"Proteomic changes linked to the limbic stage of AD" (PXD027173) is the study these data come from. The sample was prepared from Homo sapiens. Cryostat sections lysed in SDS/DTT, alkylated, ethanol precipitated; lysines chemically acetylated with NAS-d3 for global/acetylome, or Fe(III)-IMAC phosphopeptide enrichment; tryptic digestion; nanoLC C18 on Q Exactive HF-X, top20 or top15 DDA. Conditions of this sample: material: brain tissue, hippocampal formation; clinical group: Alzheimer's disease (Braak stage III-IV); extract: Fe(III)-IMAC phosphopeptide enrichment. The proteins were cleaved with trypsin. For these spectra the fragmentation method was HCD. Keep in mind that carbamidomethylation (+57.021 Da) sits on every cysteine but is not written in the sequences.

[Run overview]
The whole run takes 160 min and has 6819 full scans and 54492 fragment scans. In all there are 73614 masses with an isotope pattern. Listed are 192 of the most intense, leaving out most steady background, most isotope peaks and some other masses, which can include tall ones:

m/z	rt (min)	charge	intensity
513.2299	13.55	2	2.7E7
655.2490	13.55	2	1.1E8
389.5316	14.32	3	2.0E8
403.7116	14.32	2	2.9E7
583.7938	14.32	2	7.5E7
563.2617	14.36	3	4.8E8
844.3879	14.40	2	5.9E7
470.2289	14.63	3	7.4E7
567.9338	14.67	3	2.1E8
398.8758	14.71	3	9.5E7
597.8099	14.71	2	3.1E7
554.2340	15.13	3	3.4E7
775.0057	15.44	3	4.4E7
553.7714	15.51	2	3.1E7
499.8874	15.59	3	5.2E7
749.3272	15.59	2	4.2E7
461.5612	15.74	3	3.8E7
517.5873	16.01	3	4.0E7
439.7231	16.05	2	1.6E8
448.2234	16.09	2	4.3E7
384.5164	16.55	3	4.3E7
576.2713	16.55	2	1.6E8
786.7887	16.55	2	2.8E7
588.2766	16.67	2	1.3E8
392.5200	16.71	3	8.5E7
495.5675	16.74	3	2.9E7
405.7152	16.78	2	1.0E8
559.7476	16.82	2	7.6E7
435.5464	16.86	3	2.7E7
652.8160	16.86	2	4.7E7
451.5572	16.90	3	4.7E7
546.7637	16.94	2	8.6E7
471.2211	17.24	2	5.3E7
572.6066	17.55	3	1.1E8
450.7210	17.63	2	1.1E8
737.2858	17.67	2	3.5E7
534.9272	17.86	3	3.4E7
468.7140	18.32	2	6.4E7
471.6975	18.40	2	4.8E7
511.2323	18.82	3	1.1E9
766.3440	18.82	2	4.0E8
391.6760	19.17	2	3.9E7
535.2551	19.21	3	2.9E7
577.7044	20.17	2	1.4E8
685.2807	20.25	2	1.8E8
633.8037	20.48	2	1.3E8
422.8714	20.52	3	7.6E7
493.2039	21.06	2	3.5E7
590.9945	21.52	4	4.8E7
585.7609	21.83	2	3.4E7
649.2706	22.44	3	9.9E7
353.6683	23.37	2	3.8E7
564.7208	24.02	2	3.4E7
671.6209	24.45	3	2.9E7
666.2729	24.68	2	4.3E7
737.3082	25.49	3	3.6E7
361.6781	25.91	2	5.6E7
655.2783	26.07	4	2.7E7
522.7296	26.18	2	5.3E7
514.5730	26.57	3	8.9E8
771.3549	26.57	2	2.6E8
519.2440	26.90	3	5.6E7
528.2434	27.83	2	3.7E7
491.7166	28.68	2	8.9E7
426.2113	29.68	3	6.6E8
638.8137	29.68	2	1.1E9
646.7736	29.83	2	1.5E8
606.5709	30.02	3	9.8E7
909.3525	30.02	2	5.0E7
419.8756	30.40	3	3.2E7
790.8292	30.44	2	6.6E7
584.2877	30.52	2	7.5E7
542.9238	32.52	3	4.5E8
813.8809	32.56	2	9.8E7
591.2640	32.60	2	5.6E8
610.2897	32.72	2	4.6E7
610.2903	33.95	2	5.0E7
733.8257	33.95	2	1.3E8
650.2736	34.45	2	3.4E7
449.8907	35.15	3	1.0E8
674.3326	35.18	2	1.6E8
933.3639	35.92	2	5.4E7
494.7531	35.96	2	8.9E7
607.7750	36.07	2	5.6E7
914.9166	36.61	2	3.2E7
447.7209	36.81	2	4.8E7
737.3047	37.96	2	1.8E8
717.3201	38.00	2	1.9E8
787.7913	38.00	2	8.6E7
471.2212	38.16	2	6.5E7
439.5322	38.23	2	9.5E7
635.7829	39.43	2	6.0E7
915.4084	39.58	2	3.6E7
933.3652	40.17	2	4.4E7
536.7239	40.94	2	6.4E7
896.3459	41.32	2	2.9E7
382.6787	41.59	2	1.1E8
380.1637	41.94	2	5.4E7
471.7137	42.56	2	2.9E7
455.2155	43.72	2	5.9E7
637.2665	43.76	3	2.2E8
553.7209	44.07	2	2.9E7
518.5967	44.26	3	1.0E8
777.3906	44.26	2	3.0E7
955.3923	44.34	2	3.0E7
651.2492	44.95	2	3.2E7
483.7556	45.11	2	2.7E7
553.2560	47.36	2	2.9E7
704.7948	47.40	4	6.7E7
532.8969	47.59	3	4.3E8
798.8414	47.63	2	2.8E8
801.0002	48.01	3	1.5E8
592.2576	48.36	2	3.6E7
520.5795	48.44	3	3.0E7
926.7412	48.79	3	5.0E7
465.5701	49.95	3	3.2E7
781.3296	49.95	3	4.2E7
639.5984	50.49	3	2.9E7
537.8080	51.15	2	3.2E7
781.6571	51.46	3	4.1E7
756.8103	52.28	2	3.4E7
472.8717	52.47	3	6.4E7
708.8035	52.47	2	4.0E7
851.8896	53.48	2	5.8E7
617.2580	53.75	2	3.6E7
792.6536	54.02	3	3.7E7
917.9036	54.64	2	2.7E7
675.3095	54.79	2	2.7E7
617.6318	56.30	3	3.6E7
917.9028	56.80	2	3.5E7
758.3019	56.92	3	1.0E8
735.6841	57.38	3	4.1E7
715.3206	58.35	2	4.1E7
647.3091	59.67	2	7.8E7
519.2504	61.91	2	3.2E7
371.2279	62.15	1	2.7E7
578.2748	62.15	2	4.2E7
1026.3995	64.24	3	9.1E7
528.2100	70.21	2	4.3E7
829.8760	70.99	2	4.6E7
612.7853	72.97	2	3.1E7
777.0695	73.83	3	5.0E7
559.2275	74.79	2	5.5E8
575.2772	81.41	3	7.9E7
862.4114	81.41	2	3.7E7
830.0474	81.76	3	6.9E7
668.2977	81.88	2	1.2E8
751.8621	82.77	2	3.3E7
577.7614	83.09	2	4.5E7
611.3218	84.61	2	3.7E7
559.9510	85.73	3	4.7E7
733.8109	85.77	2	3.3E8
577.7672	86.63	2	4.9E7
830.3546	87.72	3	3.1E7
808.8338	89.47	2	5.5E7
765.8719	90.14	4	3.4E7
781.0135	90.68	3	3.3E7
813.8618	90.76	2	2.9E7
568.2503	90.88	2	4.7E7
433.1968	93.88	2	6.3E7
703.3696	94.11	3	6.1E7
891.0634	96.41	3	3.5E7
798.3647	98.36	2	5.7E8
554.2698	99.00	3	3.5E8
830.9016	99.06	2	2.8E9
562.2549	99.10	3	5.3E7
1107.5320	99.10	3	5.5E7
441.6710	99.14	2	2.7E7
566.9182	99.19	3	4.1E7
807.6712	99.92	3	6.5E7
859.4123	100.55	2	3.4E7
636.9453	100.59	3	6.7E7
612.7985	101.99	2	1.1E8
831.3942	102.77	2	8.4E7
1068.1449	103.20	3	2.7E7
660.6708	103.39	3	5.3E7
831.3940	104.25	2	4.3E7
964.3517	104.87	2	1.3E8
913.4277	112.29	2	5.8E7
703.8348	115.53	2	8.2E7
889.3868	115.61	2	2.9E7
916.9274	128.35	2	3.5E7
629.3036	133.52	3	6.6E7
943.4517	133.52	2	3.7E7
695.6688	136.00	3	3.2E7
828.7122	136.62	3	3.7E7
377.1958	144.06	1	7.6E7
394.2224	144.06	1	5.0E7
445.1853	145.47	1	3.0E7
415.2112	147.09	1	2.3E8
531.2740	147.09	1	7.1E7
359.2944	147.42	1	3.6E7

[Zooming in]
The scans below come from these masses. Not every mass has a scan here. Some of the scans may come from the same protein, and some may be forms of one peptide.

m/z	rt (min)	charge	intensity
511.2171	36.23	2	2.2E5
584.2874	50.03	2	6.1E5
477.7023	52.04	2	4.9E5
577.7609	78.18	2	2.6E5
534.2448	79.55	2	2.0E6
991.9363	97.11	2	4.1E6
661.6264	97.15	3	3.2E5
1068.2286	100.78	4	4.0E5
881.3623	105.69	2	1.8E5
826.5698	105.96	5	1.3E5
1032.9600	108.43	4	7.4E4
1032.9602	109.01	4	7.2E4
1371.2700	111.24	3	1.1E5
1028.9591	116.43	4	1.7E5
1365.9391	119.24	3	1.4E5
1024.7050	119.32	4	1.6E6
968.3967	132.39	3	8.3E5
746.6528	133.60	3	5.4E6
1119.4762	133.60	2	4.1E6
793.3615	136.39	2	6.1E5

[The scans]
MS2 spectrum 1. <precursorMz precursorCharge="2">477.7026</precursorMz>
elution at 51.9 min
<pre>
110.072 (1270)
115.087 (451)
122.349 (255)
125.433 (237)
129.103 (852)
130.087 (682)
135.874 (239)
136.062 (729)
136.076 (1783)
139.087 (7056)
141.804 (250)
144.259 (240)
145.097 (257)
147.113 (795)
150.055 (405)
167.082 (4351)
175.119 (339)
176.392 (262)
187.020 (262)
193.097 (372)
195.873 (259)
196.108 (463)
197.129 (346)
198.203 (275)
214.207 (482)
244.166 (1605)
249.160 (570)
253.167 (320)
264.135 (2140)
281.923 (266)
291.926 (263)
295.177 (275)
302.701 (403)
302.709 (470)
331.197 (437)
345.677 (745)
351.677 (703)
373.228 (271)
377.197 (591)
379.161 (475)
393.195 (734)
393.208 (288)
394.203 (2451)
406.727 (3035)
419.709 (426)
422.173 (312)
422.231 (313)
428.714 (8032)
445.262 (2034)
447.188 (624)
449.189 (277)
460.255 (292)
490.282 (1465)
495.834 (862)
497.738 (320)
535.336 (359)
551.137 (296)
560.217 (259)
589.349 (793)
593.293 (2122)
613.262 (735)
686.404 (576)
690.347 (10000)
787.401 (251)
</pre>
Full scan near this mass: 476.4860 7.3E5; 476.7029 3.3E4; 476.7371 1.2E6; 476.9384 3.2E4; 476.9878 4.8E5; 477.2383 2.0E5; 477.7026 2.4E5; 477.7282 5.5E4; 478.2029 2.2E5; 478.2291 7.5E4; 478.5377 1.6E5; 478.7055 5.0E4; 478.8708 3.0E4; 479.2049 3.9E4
Fragment annotation:
ion	m/z
y1	147.113
y2	244.166
y3	331.197
y5	593.293
y6	690.347
y6++	345.677
y7	787.401
y7++	394.203
y1-H2O	129.103
y1-NH3	130.087
y4-H2O	460.255
b2-H3PO4	167.082
b3-H3PO4	264.135
b4-H3PO4	379.161
b6-H3PO4	613.262
parent-H3PO4++	428.714
internal PDFS	447.188
Possible identities:
- S[+79.9663]PPDFSPK - 99%

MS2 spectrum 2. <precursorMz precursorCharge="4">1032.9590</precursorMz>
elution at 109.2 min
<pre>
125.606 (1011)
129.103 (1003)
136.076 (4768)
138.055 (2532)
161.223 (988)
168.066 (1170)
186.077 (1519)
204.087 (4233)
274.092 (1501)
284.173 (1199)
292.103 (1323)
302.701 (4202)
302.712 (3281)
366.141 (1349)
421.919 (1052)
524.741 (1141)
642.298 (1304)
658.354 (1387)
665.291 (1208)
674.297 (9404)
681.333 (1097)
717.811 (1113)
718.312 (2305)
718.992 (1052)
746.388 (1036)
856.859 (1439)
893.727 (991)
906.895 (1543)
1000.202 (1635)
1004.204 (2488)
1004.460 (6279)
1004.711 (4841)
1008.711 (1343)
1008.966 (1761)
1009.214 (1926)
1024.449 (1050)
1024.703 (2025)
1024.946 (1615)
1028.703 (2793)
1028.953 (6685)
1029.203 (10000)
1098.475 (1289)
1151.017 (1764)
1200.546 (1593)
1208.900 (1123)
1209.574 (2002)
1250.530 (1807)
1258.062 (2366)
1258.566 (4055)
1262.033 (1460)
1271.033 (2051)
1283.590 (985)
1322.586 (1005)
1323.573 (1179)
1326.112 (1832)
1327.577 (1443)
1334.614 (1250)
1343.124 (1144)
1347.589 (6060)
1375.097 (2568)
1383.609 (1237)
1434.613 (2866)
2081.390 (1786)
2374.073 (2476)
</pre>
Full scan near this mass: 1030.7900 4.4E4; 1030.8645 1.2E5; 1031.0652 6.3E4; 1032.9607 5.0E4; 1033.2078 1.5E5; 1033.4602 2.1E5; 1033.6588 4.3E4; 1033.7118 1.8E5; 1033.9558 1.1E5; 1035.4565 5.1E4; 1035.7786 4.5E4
Fragment annotation:
ion	m/z
y2	284.173
y6	658.354
y9++	524.741
y11	1250.530
y12	1347.589
y12++	674.297
y13	1434.613
y13++	717.811
y15++	856.859
y20++	1098.475
y1-H2O	129.103
y12-CH4SO	1283.590
y12-CH4SO++	642.298
y12-H2O++	665.291
y23-NH3++	1262.033
b13-NH3	1322.586
b15-H3PO4++	746.388
b22-NH3++	1151.017
b23-NH3++	1200.546
b24-NH3++	1258.062
parent-NH3++++	1028.703
imm. Y	136.076
parent-NH3++++ iso1	1028.953
parent-NH3++++ iso2	1029.203
b24-NH3++ iso1	1258.566
Possible identities:
- QS[+79.9663]PDHPTVGAGVLHITENGPTEVDYSPSDM[+15.9949]QDSSLSHK - 50%
- QSPDHPT[+79.9663]VGAGVLHITENGPTEVDYSPSDM[+15.9949]QDSSLSHK - 10%
- anything else - 40%
These differ only in where the modification sits.

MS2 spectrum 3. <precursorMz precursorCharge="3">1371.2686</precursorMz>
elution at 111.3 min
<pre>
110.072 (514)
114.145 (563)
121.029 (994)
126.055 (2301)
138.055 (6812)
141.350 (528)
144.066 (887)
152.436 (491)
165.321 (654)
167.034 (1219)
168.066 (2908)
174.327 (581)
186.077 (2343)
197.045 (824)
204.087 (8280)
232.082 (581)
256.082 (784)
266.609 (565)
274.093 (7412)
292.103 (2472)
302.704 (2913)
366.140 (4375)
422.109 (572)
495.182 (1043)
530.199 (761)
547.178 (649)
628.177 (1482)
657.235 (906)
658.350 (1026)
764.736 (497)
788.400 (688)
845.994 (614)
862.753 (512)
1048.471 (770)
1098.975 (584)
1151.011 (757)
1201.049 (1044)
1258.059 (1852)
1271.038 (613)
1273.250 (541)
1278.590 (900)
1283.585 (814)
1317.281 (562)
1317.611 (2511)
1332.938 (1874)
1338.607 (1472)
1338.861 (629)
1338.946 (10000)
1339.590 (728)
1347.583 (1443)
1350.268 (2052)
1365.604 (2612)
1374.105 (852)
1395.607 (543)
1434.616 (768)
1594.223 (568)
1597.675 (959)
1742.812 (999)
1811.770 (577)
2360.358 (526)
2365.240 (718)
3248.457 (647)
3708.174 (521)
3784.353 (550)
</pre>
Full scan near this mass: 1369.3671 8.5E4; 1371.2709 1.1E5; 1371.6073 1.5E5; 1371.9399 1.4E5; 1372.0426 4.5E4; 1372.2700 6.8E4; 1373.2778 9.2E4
Fragment annotation:
ion	m/z
y6	658.350
y9	1048.471
y12	1347.583
y13	1434.616
y14	1597.675
y16	1811.770
y25++	1395.607
y30++	1594.223
y33++	1742.812
y36+++	1278.590
b5	628.177
b22++	1151.011
b24++	1258.059
b25++	1339.590
y12-CH4SO	1283.585
b5-H3PO4	530.199
b16-H3PO4++	788.400
b26-H2O++	1374.105
parent-H3PO4+++	1338.607
imm. H	110.072
Possible identities:
- [-17.0265]-QS[+79.9663]PDHPTVGAGVLHITENGPTEVDYSPSDM[+15.9949]QDSSLSHK - 90%

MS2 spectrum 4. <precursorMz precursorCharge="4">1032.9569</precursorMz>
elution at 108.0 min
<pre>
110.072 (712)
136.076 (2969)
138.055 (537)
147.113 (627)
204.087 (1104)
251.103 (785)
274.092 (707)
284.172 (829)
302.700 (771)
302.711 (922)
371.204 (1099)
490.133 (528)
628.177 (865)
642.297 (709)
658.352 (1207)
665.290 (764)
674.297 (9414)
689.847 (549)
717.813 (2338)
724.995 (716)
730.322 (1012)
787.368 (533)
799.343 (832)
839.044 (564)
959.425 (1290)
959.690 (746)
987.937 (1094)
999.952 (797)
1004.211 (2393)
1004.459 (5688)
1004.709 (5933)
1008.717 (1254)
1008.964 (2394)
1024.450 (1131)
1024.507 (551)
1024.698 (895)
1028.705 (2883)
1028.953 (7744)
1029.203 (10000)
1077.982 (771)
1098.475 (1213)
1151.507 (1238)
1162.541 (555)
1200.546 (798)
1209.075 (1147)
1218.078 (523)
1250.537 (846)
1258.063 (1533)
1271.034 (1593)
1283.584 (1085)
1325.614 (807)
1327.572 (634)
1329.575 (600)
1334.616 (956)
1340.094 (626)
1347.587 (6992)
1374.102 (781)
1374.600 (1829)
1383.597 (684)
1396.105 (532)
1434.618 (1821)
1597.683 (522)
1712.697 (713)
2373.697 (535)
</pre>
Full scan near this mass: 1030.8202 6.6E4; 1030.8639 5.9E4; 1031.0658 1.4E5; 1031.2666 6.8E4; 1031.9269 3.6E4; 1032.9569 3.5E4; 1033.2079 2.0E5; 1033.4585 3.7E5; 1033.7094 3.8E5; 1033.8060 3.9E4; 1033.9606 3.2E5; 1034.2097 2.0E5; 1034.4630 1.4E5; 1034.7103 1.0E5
Against scan 3, the neutral mass is about 17.01 Da heavier. Recurring here: scan 3's y6, y12, y13 and y14.
Fragment annotation:
ion	m/z
y1	147.113
y2	284.172
y3	371.204
y6	658.352
y11	1250.537
y12	1347.587
y12++	674.297
y13	1434.618
y13++	717.813
y14	1597.683
y14++	799.343
y15	1712.697
y20++	1098.475
y12-CH4SO	1283.584
y12-H2O	1329.575
y12-CH4SO++	642.297
y12-H2O++	665.290
b4-H2O	490.133
b5-NH3	628.177
b14-H3PO4++	689.847
b14-NH3++	730.322
b23-NH3++	1200.546
b24-NH3++	1258.063
parent-NH3++++	1028.705
internal YS	251.103
imm. H	110.072
imm. Y	136.076
parent-NH3++++ iso1	1028.953
parent-NH3++++ iso2	1029.203
Possible identities:
- QS[+79.9663]PDHPTVGAGVLHITENGPTEVDYSPSDM[+15.9949]QDSSLSHK - 90%

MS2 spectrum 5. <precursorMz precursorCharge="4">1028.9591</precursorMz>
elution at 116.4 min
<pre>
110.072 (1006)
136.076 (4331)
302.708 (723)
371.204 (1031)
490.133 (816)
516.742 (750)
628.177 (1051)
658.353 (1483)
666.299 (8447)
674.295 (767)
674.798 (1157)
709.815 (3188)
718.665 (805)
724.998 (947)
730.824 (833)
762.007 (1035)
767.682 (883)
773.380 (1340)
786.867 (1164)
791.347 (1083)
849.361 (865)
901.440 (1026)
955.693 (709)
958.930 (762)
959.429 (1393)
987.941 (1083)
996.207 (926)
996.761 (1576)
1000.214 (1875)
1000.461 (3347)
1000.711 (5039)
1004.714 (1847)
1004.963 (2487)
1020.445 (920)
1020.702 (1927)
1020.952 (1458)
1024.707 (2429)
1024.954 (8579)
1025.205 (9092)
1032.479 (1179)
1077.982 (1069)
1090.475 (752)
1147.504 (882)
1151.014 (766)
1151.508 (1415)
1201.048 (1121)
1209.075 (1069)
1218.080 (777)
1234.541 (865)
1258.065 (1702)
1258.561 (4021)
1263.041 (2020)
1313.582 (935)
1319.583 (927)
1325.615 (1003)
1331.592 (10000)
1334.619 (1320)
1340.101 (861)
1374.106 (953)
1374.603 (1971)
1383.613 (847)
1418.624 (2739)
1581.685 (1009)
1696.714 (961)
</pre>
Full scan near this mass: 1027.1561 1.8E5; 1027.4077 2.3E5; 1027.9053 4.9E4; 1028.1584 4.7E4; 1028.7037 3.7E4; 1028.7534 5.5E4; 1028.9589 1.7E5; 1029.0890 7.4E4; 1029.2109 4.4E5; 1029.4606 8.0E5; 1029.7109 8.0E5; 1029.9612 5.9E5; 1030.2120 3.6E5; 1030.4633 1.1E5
Compared with scan 4, the neutral mass is about 15.99 Da lighter. The peaks in common include scan 4's y3 and y6. Moved by the same mass, divided by the ion's charge: that scan's y11 to 1234.541, y12 to 1331.592, y12++ to 666.299, y13 to 1418.624, y13++ to 709.815.
Fragment annotation:
ion	m/z
y3	371.204
y6	658.353
y7	773.380
y8	901.440
y9	1032.479
y9++	516.742
y10	1147.504
y11	1234.541
y12	1331.592
y12++	666.299
y13	1418.624
y13++	709.815
y14	1581.685
y14++	791.347
y15	1696.714
y20++	1090.475
y12-H2O	1313.582
b4-H2O	490.133
b5-NH3	628.177
b15-NH3++	786.867
b18-NH3++	958.930
b22-NH3++	1151.014
b24-NH3++	1258.065
parent-NH3++++	1024.707
imm. H	110.072
imm. Y	136.076
b18-NH3++ iso1	959.429
parent-NH3++++ iso1	1024.954
parent-NH3++++ iso2	1025.205
b22-NH3++ iso1	1151.508
b24-NH3++ iso1	1258.561
Possible identities:
- QS[+79.9663]PDHPTVGAGVLHITENGPTEVDYSPSDMQDSSLSHK - 90%

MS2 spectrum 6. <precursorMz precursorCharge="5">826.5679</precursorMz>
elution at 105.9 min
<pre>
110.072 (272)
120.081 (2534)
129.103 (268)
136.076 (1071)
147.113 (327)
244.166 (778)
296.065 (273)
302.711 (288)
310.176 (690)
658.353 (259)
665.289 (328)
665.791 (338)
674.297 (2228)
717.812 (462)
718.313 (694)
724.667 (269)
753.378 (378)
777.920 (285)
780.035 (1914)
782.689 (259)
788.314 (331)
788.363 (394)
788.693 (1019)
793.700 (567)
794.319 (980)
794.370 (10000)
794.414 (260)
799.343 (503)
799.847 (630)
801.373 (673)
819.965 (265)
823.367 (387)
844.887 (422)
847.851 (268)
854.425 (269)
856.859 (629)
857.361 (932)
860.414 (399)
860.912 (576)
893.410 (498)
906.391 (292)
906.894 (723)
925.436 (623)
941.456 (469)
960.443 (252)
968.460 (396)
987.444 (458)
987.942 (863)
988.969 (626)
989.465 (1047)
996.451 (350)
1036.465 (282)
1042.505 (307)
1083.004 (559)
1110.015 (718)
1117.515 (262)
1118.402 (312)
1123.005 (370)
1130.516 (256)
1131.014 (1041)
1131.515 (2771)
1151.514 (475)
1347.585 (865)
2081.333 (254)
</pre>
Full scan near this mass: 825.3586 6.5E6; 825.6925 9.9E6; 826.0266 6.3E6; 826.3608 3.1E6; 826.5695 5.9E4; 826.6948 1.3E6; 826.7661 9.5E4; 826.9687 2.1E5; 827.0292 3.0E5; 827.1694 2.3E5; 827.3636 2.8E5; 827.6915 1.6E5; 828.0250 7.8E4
Same neutral mass as scan 4, at another charge, but 2 min earlier. Recurring here: scan 4's y1, y6, y12, y12++, y13++ and y14++.
Fragment annotation:
ion	m/z
y1	147.113
y6	658.353
y12	1347.585
y12++	674.297
y13++	717.812
y14++	799.343
y15++	856.859
y16++	906.391
b2	296.065
b27+++	960.443
y1-H2O	129.103
y12-H2O++	665.289
y15-H2O++	847.851
b19-NH3++	987.444
imm. H	110.072
imm. Y	136.076
y12-H2O++ iso1	665.791
y13++ iso1	718.313
y14++ iso1	799.847
y15++ iso1	857.361
b19-NH3++ iso1	987.942
Possible identities:
- QS[+79.9663]PDHPTVGAGVLHITENGPTEVDYSPSDM[+15.9949]QDSSLSHK - 50%
- anything else - 50%

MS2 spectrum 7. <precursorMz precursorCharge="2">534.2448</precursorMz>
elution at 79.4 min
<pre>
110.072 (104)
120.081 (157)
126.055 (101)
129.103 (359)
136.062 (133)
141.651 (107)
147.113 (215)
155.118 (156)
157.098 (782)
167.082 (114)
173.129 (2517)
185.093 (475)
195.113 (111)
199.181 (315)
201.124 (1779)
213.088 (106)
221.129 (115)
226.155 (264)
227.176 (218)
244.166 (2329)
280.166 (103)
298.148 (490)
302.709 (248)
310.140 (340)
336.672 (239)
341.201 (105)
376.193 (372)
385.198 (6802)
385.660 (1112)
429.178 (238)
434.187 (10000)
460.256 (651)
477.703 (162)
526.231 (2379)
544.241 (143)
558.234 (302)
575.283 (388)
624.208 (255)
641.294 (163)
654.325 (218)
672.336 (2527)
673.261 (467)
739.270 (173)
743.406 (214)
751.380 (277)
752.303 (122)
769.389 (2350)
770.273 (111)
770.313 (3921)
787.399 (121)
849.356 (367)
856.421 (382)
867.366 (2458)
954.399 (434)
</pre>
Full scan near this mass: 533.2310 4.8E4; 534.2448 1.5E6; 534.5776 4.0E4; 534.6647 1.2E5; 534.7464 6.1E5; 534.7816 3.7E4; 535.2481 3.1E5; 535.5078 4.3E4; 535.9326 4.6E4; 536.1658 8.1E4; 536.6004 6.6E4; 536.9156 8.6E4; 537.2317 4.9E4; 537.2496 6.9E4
Fragment annotation:
ion	m/z
y1	147.113
y2	244.166
y4	558.234
y5	673.261
y6	770.313
y6++	385.660
y7	867.366
y7++	434.187
y8	954.399
y8++	477.703
b2	201.124
y1-H2O	129.103
y2-H2O	226.155
y4-H3PO4	460.256
y5-H3PO4	575.283
y6-H3PO4	672.336
y6-H2O	752.303
y6-H3PO4++	336.672
y7-H3PO4	769.389
y7-H2O	849.356
y7-H3PO4++	385.198
y8-H3PO4	856.421
b3-H2O	280.166
a2	173.129
internal SP-CO	157.098
internal SP-H2O	167.082
internal SP	185.093
internal PP	195.113
internal PD	213.088
internal PPD	310.140
internal PPDFS[+79.9663]	624.208
imm. F	120.081
Possible identities:
- ISPPDFS[+79.9663]PK - 99%

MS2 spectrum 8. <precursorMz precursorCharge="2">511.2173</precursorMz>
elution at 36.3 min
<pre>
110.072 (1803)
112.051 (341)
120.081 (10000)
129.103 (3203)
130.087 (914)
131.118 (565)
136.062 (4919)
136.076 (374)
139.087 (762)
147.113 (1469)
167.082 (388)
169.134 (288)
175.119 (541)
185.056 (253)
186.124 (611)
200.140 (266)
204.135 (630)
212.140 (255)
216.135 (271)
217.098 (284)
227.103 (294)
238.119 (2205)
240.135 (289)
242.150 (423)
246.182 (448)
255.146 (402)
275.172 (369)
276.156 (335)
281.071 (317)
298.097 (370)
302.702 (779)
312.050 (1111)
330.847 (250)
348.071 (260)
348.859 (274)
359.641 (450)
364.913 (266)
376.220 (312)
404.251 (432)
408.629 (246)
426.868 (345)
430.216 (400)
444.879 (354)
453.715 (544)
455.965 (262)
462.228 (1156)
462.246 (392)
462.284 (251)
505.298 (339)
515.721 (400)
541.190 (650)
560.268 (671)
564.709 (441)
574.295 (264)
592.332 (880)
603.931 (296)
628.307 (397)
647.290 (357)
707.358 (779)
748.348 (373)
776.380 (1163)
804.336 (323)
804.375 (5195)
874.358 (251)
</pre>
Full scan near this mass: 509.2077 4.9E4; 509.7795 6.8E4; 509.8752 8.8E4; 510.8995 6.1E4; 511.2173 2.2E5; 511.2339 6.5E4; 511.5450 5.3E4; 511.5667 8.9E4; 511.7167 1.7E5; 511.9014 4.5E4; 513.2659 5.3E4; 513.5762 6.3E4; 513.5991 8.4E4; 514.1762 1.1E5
Fragment annotation:
ion	m/z
y1	147.113
y2	246.182
y4	404.251
y5	505.298
y6	592.332
y7	707.358
y8	874.358
y1-H2O	129.103
y1-NH3	130.087
y8-H3PO4	776.380
b2-H3PO4	217.098
parent-H3PO4++	462.228
imm. F	120.081
Possible identities:
- FS[+79.9663]DSTSAVK - 99%

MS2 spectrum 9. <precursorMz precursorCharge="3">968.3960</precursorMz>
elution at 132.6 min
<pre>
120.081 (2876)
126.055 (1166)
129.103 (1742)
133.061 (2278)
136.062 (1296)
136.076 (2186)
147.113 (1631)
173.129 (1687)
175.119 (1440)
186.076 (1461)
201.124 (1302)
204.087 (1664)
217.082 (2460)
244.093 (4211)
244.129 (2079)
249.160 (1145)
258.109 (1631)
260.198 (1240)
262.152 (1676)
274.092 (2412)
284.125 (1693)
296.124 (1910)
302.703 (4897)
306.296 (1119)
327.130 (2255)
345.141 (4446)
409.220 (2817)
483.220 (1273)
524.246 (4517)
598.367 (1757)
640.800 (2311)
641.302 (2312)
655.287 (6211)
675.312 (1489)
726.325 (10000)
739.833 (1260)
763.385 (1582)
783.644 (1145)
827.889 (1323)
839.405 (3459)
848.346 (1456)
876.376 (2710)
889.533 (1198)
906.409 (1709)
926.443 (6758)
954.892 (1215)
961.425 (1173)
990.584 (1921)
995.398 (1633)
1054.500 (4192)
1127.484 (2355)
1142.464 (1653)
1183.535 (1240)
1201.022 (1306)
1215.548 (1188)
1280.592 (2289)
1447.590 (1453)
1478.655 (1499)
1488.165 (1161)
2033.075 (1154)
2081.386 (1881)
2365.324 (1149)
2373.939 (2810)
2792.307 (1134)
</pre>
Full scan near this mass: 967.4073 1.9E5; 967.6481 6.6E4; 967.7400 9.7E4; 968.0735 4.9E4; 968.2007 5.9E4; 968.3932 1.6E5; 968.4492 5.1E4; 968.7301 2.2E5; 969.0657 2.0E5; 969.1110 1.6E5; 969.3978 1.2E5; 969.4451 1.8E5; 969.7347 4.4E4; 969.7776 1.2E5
Fragment annotation:
ion	m/z
y1	175.119
y2	262.152
y3	409.220
y4	524.246
y5	655.287
y6	726.325
y7	839.405
y8	926.443
y9	1054.500
y10	1183.535
y11	1280.592
y11++	640.800
y12	1447.590
y16++	954.892
b2	217.082
b3	345.141
b9	995.398
b10	1142.464
y12-H3PO4++	675.312
y13-H3PO4	1478.655
y13-H3PO4++	739.833
b3-H2O	327.130
b8-H2O	848.346
internal SI-CO	173.129
internal SI	201.124
internal EQ	258.109
imm. F	120.081
y11++ iso1	641.302
Possible identities:
- SEQSSM[+15.9949]SIEFGQES[+79.9663]PEQSLAMDFSR - 99%

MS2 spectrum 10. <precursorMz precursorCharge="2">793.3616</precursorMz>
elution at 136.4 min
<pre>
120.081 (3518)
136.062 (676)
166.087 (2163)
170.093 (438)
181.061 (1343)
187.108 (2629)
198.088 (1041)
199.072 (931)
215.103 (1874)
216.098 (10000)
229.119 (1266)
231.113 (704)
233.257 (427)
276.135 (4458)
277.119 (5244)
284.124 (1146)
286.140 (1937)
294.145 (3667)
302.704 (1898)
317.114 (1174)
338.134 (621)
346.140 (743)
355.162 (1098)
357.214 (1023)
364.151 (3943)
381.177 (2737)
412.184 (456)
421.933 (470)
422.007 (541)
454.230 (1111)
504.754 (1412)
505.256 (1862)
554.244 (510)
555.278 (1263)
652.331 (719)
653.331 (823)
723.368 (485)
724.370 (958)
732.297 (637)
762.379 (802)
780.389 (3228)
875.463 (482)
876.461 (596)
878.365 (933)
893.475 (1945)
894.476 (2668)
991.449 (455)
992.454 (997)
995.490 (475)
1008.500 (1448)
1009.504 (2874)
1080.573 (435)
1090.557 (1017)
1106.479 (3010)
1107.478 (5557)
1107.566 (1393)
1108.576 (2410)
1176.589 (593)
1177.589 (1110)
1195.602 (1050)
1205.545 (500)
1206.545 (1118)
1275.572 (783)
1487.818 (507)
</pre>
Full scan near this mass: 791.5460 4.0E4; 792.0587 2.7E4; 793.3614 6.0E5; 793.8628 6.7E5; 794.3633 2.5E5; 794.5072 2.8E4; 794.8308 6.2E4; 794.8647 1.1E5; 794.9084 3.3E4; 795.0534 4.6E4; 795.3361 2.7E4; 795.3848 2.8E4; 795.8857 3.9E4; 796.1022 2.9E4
Fragment annotation:
ion	m/z
y1	166.087
y2	294.145
y3	381.177
b3	286.140
b8	878.365
b9	991.449
b10	1106.479
b11	1205.545
y2-H2O	276.135
y2-NH3	277.119
y3-NH3	364.151
b5-H3PO4	454.230
b7-H3PO4	652.331
b7-H2O	732.297
b8-H3PO4	780.389
b9-H3PO4	893.475
b10-H3PO4	1008.500
b11-H3PO4	1107.566
internal PTQID	555.278
imm. F	120.081
Possible identities:
- LGDVS[+79.9663]PTQIDVSQF - 95%

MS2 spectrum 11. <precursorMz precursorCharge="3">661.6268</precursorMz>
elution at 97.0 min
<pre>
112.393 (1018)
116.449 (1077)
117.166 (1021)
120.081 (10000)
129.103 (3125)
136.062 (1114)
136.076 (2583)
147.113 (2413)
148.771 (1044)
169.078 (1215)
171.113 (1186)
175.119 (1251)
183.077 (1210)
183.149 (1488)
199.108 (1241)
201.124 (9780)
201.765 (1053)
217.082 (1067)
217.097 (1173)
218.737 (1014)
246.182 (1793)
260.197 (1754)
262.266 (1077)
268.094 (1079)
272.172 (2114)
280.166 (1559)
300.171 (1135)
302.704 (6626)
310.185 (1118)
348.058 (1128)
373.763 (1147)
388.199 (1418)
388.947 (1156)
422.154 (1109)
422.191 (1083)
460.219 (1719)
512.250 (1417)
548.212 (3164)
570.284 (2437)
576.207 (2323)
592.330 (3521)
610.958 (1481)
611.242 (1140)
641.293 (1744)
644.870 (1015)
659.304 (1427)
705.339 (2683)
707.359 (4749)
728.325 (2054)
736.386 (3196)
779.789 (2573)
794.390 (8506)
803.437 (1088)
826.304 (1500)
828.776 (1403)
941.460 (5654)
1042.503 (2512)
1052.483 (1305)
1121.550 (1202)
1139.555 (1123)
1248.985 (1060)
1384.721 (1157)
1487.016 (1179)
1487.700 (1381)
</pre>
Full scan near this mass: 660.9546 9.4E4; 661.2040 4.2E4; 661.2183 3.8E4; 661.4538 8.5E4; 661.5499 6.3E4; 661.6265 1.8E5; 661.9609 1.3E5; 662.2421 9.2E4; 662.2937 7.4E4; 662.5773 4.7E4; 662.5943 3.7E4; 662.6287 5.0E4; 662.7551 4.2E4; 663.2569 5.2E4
Compared with scan 8, the neutral mass is about 961.44 Da heavier. Shared peaks include scan 8's y1, y2, y6 and y7.
Fragment annotation:
ion	m/z
y1	147.113
y2	246.182
y6	592.330
y7	707.359
y8	794.390
y9	941.460
y10	1042.503
y11	1139.555
y11++	570.284
b2	217.082
y1-H2O	129.103
y11-H2O	1121.550
b5-H2O	576.207
b6-H3PO4	659.304
b7-H2O	826.304
imm. F	120.081
imm. Y	136.076
Possible identities:
- ESS[+79.9663]PLYSPTFSDSTSAVK - 95%

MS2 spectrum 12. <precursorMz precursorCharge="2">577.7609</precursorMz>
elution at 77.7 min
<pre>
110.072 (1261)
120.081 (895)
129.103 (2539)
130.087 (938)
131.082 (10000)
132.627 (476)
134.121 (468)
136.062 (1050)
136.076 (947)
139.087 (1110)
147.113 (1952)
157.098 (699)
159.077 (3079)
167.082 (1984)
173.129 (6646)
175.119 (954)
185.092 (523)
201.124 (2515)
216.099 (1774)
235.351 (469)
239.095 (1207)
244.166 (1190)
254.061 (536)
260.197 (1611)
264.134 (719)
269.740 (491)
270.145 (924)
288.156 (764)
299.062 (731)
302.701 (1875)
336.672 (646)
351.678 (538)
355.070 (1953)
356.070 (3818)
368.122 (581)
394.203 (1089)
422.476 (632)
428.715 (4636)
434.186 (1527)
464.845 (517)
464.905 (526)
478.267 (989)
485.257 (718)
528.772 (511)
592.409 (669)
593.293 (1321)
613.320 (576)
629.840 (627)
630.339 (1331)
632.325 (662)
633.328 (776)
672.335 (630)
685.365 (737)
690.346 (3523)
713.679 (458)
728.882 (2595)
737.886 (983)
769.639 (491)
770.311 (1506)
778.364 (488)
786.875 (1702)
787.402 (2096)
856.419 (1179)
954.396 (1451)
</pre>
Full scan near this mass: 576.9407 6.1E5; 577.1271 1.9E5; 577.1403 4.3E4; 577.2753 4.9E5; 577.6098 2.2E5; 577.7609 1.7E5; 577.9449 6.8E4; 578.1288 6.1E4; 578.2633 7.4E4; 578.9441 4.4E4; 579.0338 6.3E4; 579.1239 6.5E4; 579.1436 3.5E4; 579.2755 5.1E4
Compared with scan 7, the neutral mass is about 87.03 Da heavier. Shared peaks include that scan's y1, y2 and y8.
Fragment annotation:
ion	m/z
y1	147.113
y2	244.166
y4	478.267
y5	593.293
y6	690.346
y7	787.402
y7++	394.203
y8	954.396
b2	201.124
b3	368.122
y1-H2O	129.103
y1-NH3	130.087
y6-H2O	672.335
y6-H2O++	336.672
y8-H3PO4	856.419
y8-H3PO4++	428.715
y9-H3PO4++	485.257
b3-H3PO4	270.145
a2	173.129
parent-H3PO4++	528.772
imm. F	120.081
Possible identities:
- SIS[+79.9663]PPDFSPK - 99%

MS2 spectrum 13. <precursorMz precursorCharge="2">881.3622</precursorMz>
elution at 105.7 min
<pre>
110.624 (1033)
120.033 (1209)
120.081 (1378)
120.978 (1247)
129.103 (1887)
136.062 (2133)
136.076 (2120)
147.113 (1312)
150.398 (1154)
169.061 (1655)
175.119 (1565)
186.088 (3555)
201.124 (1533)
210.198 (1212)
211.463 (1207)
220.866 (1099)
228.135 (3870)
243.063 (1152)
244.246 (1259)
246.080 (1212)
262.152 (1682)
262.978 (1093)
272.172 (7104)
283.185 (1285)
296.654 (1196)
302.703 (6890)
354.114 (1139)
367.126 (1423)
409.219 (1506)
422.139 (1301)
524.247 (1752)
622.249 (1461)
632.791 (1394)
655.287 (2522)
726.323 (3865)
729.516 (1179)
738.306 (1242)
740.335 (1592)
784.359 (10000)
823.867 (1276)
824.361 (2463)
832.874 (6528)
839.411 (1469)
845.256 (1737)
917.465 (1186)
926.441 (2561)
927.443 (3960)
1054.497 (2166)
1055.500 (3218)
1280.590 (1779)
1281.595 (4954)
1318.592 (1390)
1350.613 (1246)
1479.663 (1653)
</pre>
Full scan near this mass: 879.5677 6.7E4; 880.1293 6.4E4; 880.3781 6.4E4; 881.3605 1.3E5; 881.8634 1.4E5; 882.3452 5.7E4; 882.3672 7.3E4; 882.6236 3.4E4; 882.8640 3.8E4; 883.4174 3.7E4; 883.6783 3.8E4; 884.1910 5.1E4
Relative to scan 9, this peptide measures about 1141.46 Da lighter. Recurring here: scan 9's y3, y4, y5, y6, y7, y8, y9 and y11.
Fragment annotation:
ion	m/z
y1	175.119
y2	262.152
y3	409.219
y4	524.247
y5	655.287
y6	726.323
y7	839.411
y8	926.441
y9	1054.497
y11	1280.590
b2	186.088
b2-NH3	169.061
b7-H3PO4	738.306
imm. F	120.081
Possible identities:
- GQES[+79.9663]PEQSLAMDFSR - 99%

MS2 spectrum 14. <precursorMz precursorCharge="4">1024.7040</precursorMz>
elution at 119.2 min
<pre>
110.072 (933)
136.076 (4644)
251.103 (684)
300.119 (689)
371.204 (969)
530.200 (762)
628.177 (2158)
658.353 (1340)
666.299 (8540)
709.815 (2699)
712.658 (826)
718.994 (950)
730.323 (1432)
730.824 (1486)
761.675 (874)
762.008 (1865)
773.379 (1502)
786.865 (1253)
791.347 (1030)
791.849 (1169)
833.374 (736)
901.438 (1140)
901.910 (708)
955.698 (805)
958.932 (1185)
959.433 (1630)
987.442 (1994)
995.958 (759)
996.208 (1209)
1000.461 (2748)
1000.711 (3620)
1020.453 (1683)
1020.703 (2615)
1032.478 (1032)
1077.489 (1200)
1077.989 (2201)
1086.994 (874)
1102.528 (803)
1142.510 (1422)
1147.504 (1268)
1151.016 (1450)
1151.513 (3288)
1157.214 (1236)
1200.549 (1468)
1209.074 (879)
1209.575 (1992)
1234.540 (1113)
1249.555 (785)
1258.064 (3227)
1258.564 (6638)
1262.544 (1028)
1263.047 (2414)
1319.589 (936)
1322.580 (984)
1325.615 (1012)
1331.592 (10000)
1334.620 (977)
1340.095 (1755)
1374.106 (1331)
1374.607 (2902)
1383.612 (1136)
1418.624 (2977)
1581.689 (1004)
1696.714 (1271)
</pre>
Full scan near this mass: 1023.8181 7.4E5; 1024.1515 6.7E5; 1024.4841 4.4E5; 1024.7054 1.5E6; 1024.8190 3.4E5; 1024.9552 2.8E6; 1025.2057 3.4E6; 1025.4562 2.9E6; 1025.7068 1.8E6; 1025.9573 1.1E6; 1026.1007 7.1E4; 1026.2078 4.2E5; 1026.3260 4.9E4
Against scan 3, this peptide measures about 16.00 Da lighter. The peaks in common include that scan's b5, b22++, b24++ and y6. Moved by the same mass: scan 3's y9 to 1032.478, y12 to 1331.592, y13 to 1418.624, y14 to 1581.689.
Fragment annotation:
ion	m/z
y3	371.204
y6	658.353
y7	773.379
y8	901.438
y9	1032.478
y10	1147.504
y11	1234.540
y12	1331.592
y12++	666.299
y13	1418.624
y13++	709.815
y14	1581.689
y14++	791.347
y15	1696.714
y23++	1262.544
b5	628.177
b13	1322.580
b14++	730.323
b15++	786.865
b17++	901.910
b18++	958.932
b19++	987.442
b22++	1151.016
b23++	1200.549
b24++	1258.064
b5-H3PO4	530.200
b21-H2O++	1077.489
b21-NH3++	1077.989
b22-NH3++	1142.510
b24-H3PO4++	1209.074
b24-NH3++	1249.555
b26-H2O++	1374.106
b26-NH3++	1374.607
parent-NH3++++	1020.453
internal YS	251.103
internal PSD	300.119
imm. H	110.072
imm. Y	136.076
b14++ iso1	730.824
y14++ iso1	791.849
b18++ iso1	959.433
parent-NH3++++ iso1	1020.703
b22++ iso1	1151.513
b24-H3PO4++ iso1	1209.575
b24++ iso1	1258.564
y23++ iso1	1263.047
Possible identities:
- [-17.0265]-QS[+79.9663]PDHPTVGAGVLHITENGPTEVDYSPSDMQDSSLSHK - 98%

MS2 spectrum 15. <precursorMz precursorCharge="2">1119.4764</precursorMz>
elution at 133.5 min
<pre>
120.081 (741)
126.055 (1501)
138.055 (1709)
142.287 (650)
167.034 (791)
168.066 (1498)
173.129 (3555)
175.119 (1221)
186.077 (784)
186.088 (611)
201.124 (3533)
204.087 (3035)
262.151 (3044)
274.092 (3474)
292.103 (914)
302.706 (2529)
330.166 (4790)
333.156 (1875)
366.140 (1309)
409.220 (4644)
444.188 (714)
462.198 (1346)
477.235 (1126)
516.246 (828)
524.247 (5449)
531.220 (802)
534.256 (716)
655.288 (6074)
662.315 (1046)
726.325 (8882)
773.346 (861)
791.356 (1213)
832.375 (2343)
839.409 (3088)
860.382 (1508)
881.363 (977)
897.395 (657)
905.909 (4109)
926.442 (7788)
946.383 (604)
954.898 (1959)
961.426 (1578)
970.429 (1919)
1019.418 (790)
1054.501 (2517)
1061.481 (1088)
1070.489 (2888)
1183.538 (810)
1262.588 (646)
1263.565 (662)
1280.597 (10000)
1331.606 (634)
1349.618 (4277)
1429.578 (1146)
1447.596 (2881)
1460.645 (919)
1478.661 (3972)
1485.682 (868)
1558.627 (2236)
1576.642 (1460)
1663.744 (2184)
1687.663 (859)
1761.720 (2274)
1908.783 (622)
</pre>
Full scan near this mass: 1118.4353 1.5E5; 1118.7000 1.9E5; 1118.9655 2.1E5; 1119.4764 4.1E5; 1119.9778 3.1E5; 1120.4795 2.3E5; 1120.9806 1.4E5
Compared with scan 13, the neutral mass is about 476.23 Da heavier. Shared peaks include that scan's y3, y4, y5, y6, y7, y8, y9 and y11. Moved by the same mass: that scan's b2 to 662.315 (b6 here).
Fragment annotation:
ion	m/z
y1	175.119
y2	262.151
y3	409.220
y4	524.247
y5	655.288
y6	726.325
y7	839.409
y8	926.442
y9	1054.501
y10	1183.538
y11	1280.597
y12	1447.596
y13	1576.642
y15	1761.720
y15++	881.363
y16	1908.783
y16++	954.898
y17++	1019.418
b2	201.124
b3	330.166
b4	477.235
b5	534.256
b6	662.315
b7	791.356
y11-H2O	1262.588
y11-NH3	1263.565
y12-H3PO4	1349.618
y12-H2O	1429.578
y13-H3PO4	1478.661
y13-H2O	1558.627
y14-NH3	1687.663
y15-H3PO4	1663.744
y15-H3PO4++	832.375
y16-H3PO4++	905.909
y16-NH3++	946.383
y17-H3PO4++	970.429
b5-H2O	516.246
b7-H2O	773.346
b8-H3PO4	860.382
b14-H3PO4	1485.682
a2	173.129
parent-H3PO4++	1070.489
internal GQ	186.088
internal FGQ	333.156
internal EFGQ	462.198
imm. F	120.081
Possible identities:
- SIEFGQES[+79.9663]PEQSLAMDFSR - 99%

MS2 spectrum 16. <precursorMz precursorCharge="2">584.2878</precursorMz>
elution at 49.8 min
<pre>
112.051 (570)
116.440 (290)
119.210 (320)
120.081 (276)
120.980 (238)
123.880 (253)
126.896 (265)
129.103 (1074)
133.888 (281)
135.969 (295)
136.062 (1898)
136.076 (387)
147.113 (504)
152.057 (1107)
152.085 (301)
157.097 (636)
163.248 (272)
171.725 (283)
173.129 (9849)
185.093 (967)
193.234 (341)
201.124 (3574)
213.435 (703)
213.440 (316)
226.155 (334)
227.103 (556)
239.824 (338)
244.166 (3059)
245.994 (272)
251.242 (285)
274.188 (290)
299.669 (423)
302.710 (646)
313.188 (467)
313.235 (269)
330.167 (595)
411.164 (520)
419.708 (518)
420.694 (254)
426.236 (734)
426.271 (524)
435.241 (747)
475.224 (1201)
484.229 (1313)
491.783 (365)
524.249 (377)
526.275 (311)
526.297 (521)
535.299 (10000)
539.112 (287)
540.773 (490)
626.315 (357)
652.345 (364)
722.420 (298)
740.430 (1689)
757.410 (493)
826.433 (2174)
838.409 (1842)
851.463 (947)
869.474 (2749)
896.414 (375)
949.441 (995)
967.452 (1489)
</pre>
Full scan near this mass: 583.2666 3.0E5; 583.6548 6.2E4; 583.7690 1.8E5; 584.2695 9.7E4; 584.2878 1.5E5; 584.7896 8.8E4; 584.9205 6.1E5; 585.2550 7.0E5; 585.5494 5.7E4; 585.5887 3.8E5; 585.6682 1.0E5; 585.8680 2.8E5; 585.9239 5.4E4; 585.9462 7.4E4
Fragment annotation:
ion	m/z
y1	147.113
y2	244.166
y3	411.164
y4	524.249
y5	652.345
y7	838.409
y7++	419.708
y8	967.452
y8++	484.229
y9++	540.773
b2	201.124
b3	330.167
b7	757.410
y1-H2O	129.103
y2-H2O	226.155
y3-H3PO4	313.188
y4-H3PO4	426.271
y7-H3PO4	740.430
y8-H3PO4	869.474
y8-H2O	949.441
y8-H3PO4++	435.241
y8-H2O++	475.224
y9-H3PO4++	491.783
b6-H2O	626.315
b8-H3PO4	826.433
a2	173.129
parent-H3PO4++	535.299
Possible identities:
- SLEGEKLS[+79.9663]PK - 99%

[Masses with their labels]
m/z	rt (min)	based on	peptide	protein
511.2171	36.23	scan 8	FS[+79.9663]DSTSAVK	MAP1B
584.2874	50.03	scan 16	SLEGEKLS[+79.9663]PK	MAP1B
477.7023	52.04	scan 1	S[+79.9663]PPDFSPK	MAP1B
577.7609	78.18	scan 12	SIS[+79.9663]PPDFSPK	MAP1B
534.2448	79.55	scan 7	ISPPDFS[+79.9663]PK	MAP1B
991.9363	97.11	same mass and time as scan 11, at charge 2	ESS[+79.9663]PLYSPTFSDSTSAVK	MAP1B
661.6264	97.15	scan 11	ESS[+79.9663]PLYSPTFSDSTSAVK	MAP1B
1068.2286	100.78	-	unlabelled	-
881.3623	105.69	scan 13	GQES[+79.9663]PEQSLAMDFSR	MAP1B
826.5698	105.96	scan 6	QS[+79.9663]PDHPTVGAGVLHITENGPTEVDYSPSDM[+15.9949]QDSSLSHK (uncertain)	MAP1B, if the peptide is right
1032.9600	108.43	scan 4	QS[+79.9663]PDHPTVGAGVLHITENGPTEVDYSPSDM[+15.9949]QDSSLSHK	MAP1B
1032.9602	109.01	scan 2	QS[+79.9663]PDHPTVGAGVLHITENGPTEVDYSPSDM[+15.9949]QDSSLSHK (only a guess)	MAP1B, if the peptide is right
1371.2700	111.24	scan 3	[-17.0265]-QS[+79.9663]PDHPTVGAGVLHITENGPTEVDYSPSDM[+15.9949]QDSSLSHK	MAP1B
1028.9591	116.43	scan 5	QS[+79.9663]PDHPTVGAGVLHITENGPTEVDYSPSDMQDSSLSHK	MAP1B
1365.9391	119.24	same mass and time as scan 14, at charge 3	[-17.0265]-QS[+79.9663]PDHPTVGAGVLHITENGPTEVDYSPSDMQDSSLSHK	MAP1B
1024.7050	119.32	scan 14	[-17.0265]-QS[+79.9663]PDHPTVGAGVLHITENGPTEVDYSPSDMQDSSLSHK	MAP1B
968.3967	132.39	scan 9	SEQSSM[+15.9949]SIEFGQES[+79.9663]PEQSLAMDFSR	MAP1B
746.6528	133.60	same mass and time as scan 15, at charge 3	SIEFGQES[+79.9663]PEQSLAMDFSR	MAP1B
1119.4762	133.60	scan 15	SIEFGQES[+79.9663]PEQSLAMDFSR	MAP1B
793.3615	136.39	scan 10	LGDVS[+79.9663]PTQIDVSQF	MAP1B

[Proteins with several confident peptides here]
- Scans 1, 3, 4, 5, 7, 8, 9, 10, 11, 12, 13, 14, 15 and 16: 11 peptides of Microtubule-associated protein 1B (MAP1B, P46821). These scans cover residues 1497-1510, 1618-1627, 1640-1702, 1772-1781 and 1791-1808 of its 2468 residues. Scans 2 and 6 may belong here too.